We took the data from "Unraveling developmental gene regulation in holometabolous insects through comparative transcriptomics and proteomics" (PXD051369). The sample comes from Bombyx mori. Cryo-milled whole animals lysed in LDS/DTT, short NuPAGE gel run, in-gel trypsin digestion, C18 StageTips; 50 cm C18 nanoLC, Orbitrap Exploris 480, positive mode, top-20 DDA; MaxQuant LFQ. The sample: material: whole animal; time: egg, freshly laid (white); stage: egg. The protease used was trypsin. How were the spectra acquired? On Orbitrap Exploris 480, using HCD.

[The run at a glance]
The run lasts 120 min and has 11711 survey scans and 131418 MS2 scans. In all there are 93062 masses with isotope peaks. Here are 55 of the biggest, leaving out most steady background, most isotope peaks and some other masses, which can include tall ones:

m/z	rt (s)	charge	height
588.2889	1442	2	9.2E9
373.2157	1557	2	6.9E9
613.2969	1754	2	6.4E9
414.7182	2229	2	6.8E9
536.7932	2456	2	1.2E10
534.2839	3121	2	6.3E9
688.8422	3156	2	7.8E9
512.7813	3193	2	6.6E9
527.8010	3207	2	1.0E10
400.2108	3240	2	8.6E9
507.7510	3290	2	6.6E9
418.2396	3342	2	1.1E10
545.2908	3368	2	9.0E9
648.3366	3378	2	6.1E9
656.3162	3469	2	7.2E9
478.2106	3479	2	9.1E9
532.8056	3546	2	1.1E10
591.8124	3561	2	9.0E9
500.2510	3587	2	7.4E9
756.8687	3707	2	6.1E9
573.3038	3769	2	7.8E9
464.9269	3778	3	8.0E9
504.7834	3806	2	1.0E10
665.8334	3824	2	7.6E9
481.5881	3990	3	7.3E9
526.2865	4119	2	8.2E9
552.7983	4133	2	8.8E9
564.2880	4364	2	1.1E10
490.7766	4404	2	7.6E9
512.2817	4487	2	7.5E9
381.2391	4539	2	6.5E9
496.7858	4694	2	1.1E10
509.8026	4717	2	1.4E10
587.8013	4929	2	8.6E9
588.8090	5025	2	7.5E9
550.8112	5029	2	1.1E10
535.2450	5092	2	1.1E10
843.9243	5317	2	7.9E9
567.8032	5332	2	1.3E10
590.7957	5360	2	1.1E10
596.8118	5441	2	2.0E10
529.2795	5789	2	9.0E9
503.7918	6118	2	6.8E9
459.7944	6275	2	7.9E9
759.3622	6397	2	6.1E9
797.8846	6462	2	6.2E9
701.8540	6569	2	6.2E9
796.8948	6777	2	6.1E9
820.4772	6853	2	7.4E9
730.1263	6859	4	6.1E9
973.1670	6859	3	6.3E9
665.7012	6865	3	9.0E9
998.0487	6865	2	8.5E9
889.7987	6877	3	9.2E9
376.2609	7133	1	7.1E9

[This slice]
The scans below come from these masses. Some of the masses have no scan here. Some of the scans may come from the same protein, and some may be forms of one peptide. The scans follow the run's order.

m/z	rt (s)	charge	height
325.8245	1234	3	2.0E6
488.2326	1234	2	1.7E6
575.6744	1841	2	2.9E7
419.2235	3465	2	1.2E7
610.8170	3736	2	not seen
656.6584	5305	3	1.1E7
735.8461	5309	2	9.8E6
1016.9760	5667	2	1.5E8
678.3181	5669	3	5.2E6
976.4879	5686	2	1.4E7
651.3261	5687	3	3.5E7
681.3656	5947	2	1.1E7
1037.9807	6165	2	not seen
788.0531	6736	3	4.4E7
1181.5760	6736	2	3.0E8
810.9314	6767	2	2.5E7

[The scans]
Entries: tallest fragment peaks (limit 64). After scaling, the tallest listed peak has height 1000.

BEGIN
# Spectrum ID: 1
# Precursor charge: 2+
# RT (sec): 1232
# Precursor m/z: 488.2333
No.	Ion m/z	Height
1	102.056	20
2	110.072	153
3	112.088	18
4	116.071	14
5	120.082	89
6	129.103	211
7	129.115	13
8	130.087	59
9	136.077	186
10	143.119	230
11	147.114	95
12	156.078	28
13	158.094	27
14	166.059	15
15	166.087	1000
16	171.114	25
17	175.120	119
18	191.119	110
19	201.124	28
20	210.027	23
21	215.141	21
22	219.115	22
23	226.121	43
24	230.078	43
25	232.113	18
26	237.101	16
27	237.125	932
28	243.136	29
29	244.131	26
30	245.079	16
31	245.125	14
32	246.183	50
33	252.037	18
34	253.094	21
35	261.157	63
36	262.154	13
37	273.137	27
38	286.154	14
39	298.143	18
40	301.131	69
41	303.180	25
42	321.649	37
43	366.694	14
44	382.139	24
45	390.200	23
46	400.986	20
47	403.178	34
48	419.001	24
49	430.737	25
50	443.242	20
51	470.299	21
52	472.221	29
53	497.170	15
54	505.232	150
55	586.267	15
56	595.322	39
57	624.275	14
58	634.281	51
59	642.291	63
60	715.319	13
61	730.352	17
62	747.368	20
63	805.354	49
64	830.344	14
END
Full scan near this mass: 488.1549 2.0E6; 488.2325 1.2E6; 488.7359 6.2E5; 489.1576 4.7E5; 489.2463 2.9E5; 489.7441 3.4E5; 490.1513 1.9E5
Proposed sequence: GIYHN(deam)ENK
Probability: 99%
From: arginine kinase (AK, K4PWX1)
Assigned peaks: y1+ (147.11) | y2+ (261.16) | y3+ (390.20) | y4+ (505.23) | y5+ (642.29) | y5++ (321.65) | y6+ (805.35) | y6++ (403.18) | b2+ (171.11) | b5+ (586.27) | b6+ (715.32) | y1-H2O+ (129.10) | y1-NH3+ (130.09) | y2-NH3+ (244.13) | y5-H2O+ (624.28) | a2+ (143.12) | int. HN(deam)E (382.14) | imm E (102.06) | imm H (110.07) | imm Y (136.08)

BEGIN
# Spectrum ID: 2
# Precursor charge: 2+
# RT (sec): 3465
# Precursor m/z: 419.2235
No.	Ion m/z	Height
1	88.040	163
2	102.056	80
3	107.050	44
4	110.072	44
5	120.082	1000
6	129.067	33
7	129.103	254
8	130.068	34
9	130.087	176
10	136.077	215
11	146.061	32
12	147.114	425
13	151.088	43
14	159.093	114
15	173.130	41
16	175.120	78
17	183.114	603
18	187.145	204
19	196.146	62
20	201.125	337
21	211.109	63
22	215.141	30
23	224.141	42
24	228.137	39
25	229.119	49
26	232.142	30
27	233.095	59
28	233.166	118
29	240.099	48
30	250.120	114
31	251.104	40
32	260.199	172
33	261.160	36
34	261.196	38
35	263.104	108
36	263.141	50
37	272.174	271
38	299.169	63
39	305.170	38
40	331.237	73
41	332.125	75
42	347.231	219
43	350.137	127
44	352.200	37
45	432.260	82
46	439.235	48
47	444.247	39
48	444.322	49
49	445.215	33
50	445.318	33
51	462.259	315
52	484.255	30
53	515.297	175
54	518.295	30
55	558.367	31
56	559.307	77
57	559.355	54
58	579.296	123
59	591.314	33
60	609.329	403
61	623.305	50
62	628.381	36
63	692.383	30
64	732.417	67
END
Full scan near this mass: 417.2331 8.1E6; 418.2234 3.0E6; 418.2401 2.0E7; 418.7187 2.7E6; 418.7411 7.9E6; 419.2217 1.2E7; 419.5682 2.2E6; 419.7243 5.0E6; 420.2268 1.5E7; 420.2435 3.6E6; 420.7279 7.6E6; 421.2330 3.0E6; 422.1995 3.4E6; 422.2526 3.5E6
Proposed sequence: EVFDSLK
Probability: 85%
From: arginine kinase (AK, K4PWX1)
Assigned peaks: y1+ (147.11) | y2+ (260.20) | y3+ (347.23) | y4+ (462.26) | y5+ (609.33) | y5++ (305.17) | b2+ (229.12) | y1-H2O+ (129.10) | y1-NH3+ (130.09) | y4-H2O+ (444.25) | y5-H2O+ (591.31) | b2-H2O+ (211.11) | a1+ (102.06) | a2+ (201.13) | int. FD (263.10) | int. FDS-H2O (332.13) | int. FDS (350.14) | imm D (88.04) | imm F (120.08)

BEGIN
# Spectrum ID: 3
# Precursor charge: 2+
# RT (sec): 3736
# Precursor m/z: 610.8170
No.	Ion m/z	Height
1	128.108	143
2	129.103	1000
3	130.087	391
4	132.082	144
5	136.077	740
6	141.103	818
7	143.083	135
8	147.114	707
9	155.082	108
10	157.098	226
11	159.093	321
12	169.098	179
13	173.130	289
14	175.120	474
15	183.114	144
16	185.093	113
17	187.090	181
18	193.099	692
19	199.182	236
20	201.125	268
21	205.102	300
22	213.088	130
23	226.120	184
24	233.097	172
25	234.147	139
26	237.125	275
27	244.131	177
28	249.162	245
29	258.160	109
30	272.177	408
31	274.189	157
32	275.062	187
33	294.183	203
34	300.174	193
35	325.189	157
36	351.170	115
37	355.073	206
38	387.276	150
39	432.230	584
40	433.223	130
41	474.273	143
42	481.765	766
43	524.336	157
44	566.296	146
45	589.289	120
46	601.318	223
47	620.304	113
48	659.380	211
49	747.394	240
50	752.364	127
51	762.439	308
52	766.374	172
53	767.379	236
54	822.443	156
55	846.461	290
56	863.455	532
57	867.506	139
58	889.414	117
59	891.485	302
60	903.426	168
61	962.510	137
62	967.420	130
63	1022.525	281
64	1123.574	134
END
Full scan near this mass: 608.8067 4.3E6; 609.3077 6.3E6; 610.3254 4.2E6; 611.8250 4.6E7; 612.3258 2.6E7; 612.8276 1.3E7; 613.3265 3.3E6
Proposed sequence: AATMVDAATLEK
Probability: 90%
From: arginine kinase (AK, K4PWX1)
Assigned peaks: y1+ (147.11) | y7+ (747.39) | y8+ (846.46) | b2+ (143.08) | b3+ (244.13) | y1-H2O+ (129.10) | y1-NH3+ (130.09) | y11-H2O++ (566.30) | b3-H2O+ (226.12)

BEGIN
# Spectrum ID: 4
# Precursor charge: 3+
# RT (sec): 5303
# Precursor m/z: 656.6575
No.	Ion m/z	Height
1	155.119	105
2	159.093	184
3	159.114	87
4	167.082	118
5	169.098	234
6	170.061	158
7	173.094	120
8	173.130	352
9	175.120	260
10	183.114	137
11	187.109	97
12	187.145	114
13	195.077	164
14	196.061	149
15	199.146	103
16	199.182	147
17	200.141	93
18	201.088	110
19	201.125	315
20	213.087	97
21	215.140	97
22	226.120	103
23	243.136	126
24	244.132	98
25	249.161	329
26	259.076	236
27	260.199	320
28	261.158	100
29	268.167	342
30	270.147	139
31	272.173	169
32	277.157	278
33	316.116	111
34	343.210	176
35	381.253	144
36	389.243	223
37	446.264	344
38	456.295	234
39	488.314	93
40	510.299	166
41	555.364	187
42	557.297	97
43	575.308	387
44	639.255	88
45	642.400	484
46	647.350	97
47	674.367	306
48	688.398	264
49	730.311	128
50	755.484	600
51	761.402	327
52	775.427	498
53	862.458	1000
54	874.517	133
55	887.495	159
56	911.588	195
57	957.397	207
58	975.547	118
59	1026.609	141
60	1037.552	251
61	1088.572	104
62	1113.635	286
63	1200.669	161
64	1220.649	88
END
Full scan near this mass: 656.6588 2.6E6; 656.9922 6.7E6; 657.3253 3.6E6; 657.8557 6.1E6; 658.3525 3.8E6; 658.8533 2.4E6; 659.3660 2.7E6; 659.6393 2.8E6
Proposed sequence: EM(ox)EDKVSGTLSSLEGELK
Probability: 99%
From: arginine kinase (AK, K4PWX1)
Assigned peaks: y2+ (260.20) | y3+ (389.24) | y4+ (446.26) | y5+ (575.31) | y6+ (688.40) | y7+ (775.43) | y8+ (862.46) | y9+ (975.55) | y12+ (1220.65) | y5-H2O+ (557.30) | b2-CH4SO+ (213.09) | b2-H2O+ (259.08) | b6-H2O+ (730.31) | int. VSG-H2O (226.12) | int. VSG (244.13) | int. EGE (316.12)

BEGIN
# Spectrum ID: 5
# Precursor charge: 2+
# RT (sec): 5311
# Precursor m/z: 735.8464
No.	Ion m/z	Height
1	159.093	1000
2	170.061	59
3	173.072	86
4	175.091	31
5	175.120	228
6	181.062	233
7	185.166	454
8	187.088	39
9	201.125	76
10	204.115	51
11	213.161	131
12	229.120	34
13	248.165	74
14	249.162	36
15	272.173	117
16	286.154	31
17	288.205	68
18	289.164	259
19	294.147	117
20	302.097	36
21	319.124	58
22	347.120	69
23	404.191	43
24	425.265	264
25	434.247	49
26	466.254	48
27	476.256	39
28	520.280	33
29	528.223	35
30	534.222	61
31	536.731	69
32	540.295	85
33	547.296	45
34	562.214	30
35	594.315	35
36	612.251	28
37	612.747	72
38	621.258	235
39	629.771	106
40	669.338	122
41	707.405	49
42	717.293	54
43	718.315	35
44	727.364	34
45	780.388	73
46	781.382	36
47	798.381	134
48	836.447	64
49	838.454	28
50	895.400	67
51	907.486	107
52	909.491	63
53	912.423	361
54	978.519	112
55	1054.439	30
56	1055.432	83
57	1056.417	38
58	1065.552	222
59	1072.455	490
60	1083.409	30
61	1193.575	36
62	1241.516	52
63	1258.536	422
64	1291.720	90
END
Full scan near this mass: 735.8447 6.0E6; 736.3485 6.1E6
Proposed sequence: LVWC(cam)NEEDHLR
Probability: 99%
From: arginine kinase (AK, K4PWX1)
Assigned peaks: y1+ (175.12) | y2+ (288.21) | y3+ (425.27) | y4+ (540.30) | y5+ (669.34) | y6+ (798.38) | y7+ (912.42) | y8+ (1072.46) | y8++ (536.73) | y9+ (1258.54) | y9++ (629.77) | b2+ (213.16) | y7-NH3+ (895.40) | y8-H2O+ (1054.44) | y8-NH3+ (1055.43) | y8-NH3++ (528.22) | y9-NH3+ (1241.52) | y9-NH3++ (621.26) | a2+ (185.17) | int. WC(cam)-CO (319.12) | int. WC(cam) (347.12) | imm W (159.09)

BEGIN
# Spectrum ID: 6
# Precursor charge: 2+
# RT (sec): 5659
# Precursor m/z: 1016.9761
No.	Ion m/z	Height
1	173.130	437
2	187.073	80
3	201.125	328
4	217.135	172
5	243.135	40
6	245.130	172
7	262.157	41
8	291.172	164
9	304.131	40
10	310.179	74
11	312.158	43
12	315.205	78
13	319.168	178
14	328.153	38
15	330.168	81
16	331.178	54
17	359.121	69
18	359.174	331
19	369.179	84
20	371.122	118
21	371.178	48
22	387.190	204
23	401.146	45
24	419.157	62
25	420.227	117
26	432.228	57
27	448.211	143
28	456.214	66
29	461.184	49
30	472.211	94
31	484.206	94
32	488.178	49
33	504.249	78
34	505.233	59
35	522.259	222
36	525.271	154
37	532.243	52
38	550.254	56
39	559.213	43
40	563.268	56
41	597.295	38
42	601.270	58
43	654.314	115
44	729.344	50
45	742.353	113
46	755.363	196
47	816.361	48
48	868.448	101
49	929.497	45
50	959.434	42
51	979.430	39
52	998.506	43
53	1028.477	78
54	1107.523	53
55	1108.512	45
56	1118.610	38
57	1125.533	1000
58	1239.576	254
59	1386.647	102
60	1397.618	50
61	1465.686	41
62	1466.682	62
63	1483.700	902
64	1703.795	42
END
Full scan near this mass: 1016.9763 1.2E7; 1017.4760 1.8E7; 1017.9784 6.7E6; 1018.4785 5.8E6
Proposed sequence: SLEGYPFNPC(cam)LTESQYK
Probability: 99%
From: arginine kinase (AK, K4PWX1)
Assigned peaks: y2+ (310.18) | y4+ (525.27) | y5+ (654.31) | y6+ (755.36) | y7+ (868.45) | y8+ (1028.48) | y9+ (1125.53) | y9++ (563.27) | y10+ (1239.58) | y11+ (1386.65) | y12+ (1483.70) | y12++ (742.35) | y14+ (1703.80) | b2+ (201.13) | b3+ (330.17) | b4+ (387.19) | b5+ (550.25) | y3-H2O+ (420.23) | y9-H2O+ (1107.52) | y9-NH3+ (1108.51) | y12-H2O+ (1465.69) | y12-NH3+ (1466.68) | b3-H2O+ (312.16) | b4-H2O+ (369.18) | b5-H2O+ (532.24) | a2+ (173.13) | a5+ (522.26) | int. EG (187.07) | int. PF-CO (217.14) | int. LE (243.14) | int. PF (245.13) | int. PFN (359.17) | int. PC(cam)L (371.18) | int. PC(cam)LTE (601.27) | int. PFNPC(cam)L (729.34)

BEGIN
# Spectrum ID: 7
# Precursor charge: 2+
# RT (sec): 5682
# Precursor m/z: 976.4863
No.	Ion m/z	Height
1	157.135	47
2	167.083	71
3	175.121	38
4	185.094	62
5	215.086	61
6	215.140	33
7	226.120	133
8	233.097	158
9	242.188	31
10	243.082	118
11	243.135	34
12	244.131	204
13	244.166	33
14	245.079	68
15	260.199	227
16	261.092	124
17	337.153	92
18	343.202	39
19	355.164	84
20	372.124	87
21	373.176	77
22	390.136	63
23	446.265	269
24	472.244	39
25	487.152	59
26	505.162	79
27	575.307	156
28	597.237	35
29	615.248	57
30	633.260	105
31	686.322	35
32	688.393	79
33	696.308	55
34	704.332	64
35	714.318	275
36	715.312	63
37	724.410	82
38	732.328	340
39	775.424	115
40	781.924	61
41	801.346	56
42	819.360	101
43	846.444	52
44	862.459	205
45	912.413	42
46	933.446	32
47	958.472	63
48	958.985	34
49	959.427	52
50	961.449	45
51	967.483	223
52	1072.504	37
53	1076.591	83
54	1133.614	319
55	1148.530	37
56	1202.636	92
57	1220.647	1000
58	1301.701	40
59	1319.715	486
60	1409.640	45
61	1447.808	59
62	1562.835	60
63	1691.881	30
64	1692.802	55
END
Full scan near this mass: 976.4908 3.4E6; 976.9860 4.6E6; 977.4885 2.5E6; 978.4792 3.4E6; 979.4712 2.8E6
Relative to scan 4, the neutral mass is about 15.99 Da lighter. Recurring here: scan 4's y2+, y4+, y5+, y6+, y7+, y8+ and y12+.
Proposed sequence: EMEDKVSGTLSSLEGELK
Probability: 99%
From: arginine kinase (AK, K4PWX1)
Assigned peaks: y2+ (260.20) | y4+ (446.27) | y5+ (575.31) | y6+ (688.39) | y7+ (775.42) | y8+ (862.46) | y10+ (1076.59) | y11+ (1133.61) | y12+ (1220.65) | y13+ (1319.72) | y14+ (1447.81) | y14++ (724.41) | y15+ (1562.84) | y15++ (781.92) | y16+ (1691.88) | y16++ (846.44) | b2+ (261.09) | b3+ (390.14) | b4+ (505.16) | b5+ (633.26) | b6+ (732.33) | b7+ (819.36) | y2-H2O+ (242.19) | y12-H2O+ (1202.64) | y13-H2O+ (1301.70) | b2-H2O+ (243.08) | b3-H2O+ (372.12) | b4-H2O+ (487.15) | b5-H2O+ (615.25) | b6-H2O+ (714.32) | b7-H2O+ (801.35) | b9-H2O+ (959.43) | b10-H2O+ (1072.50) | a2+ (233.10) | a6+ (704.33) | precursor-H2O++ (967.48) | int. TL (215.14) | int. LE (243.14) | int. DK (244.13) | int. ED (245.08) | int. DKV (343.20) | int. EDK-H2O (355.16) | int. EDK (373.18) | int. EDKV (472.24)

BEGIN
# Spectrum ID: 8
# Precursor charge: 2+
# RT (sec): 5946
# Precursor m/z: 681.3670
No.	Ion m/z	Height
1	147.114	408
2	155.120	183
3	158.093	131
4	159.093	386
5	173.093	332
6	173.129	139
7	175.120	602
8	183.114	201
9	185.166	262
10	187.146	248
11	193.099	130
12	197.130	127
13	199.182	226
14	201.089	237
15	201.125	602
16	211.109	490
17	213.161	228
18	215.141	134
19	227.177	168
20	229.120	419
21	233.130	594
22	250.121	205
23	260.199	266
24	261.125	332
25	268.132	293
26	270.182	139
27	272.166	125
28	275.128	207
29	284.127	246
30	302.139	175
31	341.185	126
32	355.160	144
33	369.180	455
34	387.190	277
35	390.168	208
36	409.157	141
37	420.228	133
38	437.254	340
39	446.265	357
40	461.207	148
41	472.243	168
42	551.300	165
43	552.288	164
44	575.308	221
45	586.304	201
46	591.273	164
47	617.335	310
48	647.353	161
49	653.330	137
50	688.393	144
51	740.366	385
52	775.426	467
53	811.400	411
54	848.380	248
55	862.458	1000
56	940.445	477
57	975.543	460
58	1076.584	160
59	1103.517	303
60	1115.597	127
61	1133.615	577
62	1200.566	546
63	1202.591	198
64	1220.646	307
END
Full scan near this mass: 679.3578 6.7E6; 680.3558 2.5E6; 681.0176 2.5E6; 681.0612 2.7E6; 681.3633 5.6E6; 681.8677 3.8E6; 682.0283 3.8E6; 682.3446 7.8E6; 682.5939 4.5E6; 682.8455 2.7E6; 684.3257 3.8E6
Against scan 7, the neutral mass is about 590.24 Da lighter. The peaks in common include scan 7's y4+, y5+, y6+, y7+, y8+, y10+, y11+ and y12+. Shifted by that mass: scan 7's b7+ to 229.12 (b2+ here).
Proposed sequence: (ac)-VSGTLSSLEGELK
Probability: 85%
From: arginine kinase (AK, K4PWX1)
Assigned peaks: y1+ (147.11) | y2+ (260.20) | y4+ (446.27) | y5+ (575.31) | y6+ (688.39) | y7+ (775.43) | y8+ (862.46) | y9+ (975.54) | y10+ (1076.58) | y11+ (1133.62) | y12+ (1220.65) | b2+ (229.12) | b4+ (387.19) | y11-H2O+ (1115.60) | b2-H2O+ (211.11) | b3-H2O+ (268.13) | b4-H2O+ (369.18) | a2+ (201.13)

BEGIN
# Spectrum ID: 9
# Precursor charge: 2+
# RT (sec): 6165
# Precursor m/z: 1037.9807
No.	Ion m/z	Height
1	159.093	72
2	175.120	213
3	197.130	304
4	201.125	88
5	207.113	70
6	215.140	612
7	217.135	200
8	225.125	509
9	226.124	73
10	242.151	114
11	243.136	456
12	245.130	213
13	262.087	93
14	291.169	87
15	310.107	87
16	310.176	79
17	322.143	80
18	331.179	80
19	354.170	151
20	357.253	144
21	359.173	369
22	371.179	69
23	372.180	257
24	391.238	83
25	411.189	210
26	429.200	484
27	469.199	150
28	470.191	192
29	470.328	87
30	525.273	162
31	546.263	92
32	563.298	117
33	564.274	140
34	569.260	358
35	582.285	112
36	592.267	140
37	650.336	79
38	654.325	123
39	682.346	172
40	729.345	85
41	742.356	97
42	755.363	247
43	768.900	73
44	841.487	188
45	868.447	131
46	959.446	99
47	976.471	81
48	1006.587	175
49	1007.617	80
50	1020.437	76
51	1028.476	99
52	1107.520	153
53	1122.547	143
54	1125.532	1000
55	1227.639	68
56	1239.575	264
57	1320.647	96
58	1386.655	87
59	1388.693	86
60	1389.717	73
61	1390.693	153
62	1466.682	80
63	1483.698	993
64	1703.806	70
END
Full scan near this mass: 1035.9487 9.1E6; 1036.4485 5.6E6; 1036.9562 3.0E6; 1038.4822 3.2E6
Relative to scan 6, the neutral mass is about 42.01 Da heavier. The peaks in common include that scan's y7+, y8+, y9+, y10+, y11+, y12+, y12++ and y14+. Moved by the same mass: scan 6's b2+ to 243.14, b3+ to 372.18, b4+ to 429.20, b5+ to 592.27.
Proposed sequence: (ac)-SLEGYPFNPC(cam)LTESQYK
Probability: 85%
From: arginine kinase (AK, K4PWX1)
Assigned peaks: y2+ (310.18) | y4+ (525.27) | y6+ (755.36) | y7+ (868.45) | y8+ (1028.48) | y9+ (1125.53) | y10+ (1239.58) | y11+ (1386.66) | y12+ (1483.70) | y12++ (742.36) | y14+ (1703.81) | b2+ (243.14) | b3+ (372.18) | b4+ (429.20) | b5+ (592.27) | y9-H2O+ (1107.52) | y12-NH3+ (1466.68) | b2-H2O+ (225.13) | b3-H2O+ (354.17) | b4-H2O+ (411.19) | a2+ (215.14) | a5+ (564.27) | int. PF-CO (217.14) | int. PF (245.13) | int. PFN (359.17) | int. PC(cam)L (371.18) | int. PFNPC(cam)L (729.35)

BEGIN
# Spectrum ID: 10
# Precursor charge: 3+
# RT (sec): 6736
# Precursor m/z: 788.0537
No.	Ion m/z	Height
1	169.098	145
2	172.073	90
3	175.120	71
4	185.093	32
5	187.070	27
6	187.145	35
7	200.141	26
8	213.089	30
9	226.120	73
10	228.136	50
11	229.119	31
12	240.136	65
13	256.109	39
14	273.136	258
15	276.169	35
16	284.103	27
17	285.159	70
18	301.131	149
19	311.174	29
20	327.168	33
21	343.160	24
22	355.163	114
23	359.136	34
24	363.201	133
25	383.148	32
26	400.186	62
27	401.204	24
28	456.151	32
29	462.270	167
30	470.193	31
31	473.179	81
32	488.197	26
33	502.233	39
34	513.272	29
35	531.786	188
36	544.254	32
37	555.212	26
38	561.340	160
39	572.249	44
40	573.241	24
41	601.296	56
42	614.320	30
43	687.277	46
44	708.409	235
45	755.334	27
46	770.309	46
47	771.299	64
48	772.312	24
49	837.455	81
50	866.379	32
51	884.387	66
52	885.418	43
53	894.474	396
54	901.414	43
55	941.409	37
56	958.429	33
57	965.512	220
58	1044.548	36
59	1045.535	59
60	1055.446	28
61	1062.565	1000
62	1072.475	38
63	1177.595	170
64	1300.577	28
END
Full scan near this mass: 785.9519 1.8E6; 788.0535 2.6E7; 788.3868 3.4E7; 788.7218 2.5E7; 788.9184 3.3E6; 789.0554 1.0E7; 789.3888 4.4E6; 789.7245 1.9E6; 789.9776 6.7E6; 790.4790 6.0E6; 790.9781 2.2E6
Proposed sequence: NWGDVDTLGNLDPAGEFVVSTR
Probability: 99%
From: arginine kinase (AK, K4PWX1)
Assigned peaks: y1+ (175.12) | y2+ (276.17) | y3+ (363.20) | y4+ (462.27) | y5+ (561.34) | y6+ (708.41) | y7+ (837.46) | y8+ (894.47) | y9+ (965.51) | y10+ (1062.57) | y10++ (531.79) | y11+ (1177.60) | b2+ (301.13) | b4+ (473.18) | b5+ (572.25) | b6+ (687.28) | b8+ (901.41) | b9+ (958.43) | b10+ (1072.48) | y10-H2O+ (1044.55) | y10-NH3+ (1045.54) | b2-NH3+ (284.10) | b4-NH3+ (456.15) | b7-H2O+ (770.31) | b7-NH3+ (771.30) | b8-NH3+ (884.39) | b9-NH3+ (941.41) | b10-NH3+ (1055.45) | a2+ (273.14) | a5+ (544.25) | int. PA (169.10) | int. GN (172.07) | int. DP-CO (185.09) | int. NL-CO (200.14) | int. DP (213.09) | int. PAG (226.12) | int. NL (228.14) | int. LD (229.12) | int. LGN (285.16) | int. PAGE (355.16) | int. WGD (359.14) | int. GNLD (400.19) | int. PAGEF (502.23)

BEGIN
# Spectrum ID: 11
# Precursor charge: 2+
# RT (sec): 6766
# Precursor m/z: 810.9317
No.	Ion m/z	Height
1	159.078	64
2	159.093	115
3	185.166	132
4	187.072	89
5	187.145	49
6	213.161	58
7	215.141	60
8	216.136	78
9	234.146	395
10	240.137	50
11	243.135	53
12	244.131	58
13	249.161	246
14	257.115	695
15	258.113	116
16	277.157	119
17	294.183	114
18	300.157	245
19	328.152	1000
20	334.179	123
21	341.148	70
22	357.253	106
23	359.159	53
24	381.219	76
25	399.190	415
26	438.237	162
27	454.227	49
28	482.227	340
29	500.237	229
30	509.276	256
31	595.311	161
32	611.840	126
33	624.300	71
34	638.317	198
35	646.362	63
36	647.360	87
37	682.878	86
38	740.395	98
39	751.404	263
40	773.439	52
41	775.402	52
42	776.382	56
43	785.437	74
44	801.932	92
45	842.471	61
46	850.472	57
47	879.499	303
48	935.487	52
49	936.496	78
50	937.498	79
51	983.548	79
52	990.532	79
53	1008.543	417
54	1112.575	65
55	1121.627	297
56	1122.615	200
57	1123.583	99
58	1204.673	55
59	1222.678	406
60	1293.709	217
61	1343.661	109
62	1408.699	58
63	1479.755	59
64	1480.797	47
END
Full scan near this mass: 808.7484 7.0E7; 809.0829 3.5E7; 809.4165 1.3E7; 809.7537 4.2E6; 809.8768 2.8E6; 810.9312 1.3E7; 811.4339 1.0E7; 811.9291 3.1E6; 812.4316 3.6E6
Proposed sequence: (ac)-VDAATLEKLEAGFSK
Probability: 99%
From: arginine kinase (AK, K4PWX1)
Assigned peaks: y2+ (234.15) | y3+ (381.22) | y4+ (438.24) | y5+ (509.28) | y6+ (638.32) | y7+ (751.40) | y8+ (879.50) | y9+ (1008.54) | y10+ (1121.63) | y11+ (1222.68) | y11++ (611.84) | y12+ (1293.71) | y12++ (647.36) | y13++ (682.88) | y14++ (740.40) | b2+ (257.12) | b3+ (328.15) | b4+ (399.19) | b5+ (500.24) | b9+ (983.55) | y2-H2O+ (216.14) | y9-H2O+ (990.53) | y11-H2O+ (1204.67) | b5-H2O+ (482.23) | b6-H2O+ (595.31) | a3+ (300.16) | precursor-H2O++ (801.93) | int. DA-CO (159.08) | int. DA (187.07) | int. TL-CO (187.15) | int. TL (215.14) | int. LE (243.14) | int. AAT (244.13) | int. DAAT (359.16)

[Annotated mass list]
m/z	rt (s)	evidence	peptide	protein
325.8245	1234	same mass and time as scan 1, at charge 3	GIYHN(deam)ENK	arginine kinase (K4PWX1)
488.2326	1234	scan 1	GIYHN(deam)ENK	arginine kinase (K4PWX1)
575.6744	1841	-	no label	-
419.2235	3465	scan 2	EVFDSLK	arginine kinase (K4PWX1)
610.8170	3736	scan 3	AATMVDAATLEK	arginine kinase (K4PWX1)
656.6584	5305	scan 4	EM(ox)EDKVSGTLSSLEGELK	arginine kinase (K4PWX1)
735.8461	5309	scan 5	LVWC(cam)NEEDHLR	arginine kinase (K4PWX1)
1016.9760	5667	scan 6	SLEGYPFNPC(cam)LTESQYK	arginine kinase (K4PWX1)
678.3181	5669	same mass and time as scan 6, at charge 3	SLEGYPFNPC(cam)LTESQYK	arginine kinase (K4PWX1)
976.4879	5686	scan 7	EMEDKVSGTLSSLEGELK	arginine kinase (K4PWX1)
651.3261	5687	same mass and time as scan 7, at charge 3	EMEDKVSGTLSSLEGELK	arginine kinase (K4PWX1)
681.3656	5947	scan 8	(ac)-VSGTLSSLEGELK	arginine kinase (K4PWX1)
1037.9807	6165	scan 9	(ac)-SLEGYPFNPC(cam)LTESQYK	arginine kinase (K4PWX1)
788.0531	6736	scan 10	NWGDVDTLGNLDPAGEFVVSTR	arginine kinase (K4PWX1)
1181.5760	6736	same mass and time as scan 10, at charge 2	NWGDVDTLGNLDPAGEFVVSTR	arginine kinase (K4PWX1)
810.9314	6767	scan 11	(ac)-VDAATLEKLEAGFSK	arginine kinase (K4PWX1)

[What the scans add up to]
- Scans 1, 2, 3, 4, 5, 6, 7, 8, 9, 10 and 11: 9 peptides of arginine kinase (AK, K4PWX1). These scans cover residues 28-46, 63-69, 132-153, 159-193, 238-245 and 248-258 of its 385 residues.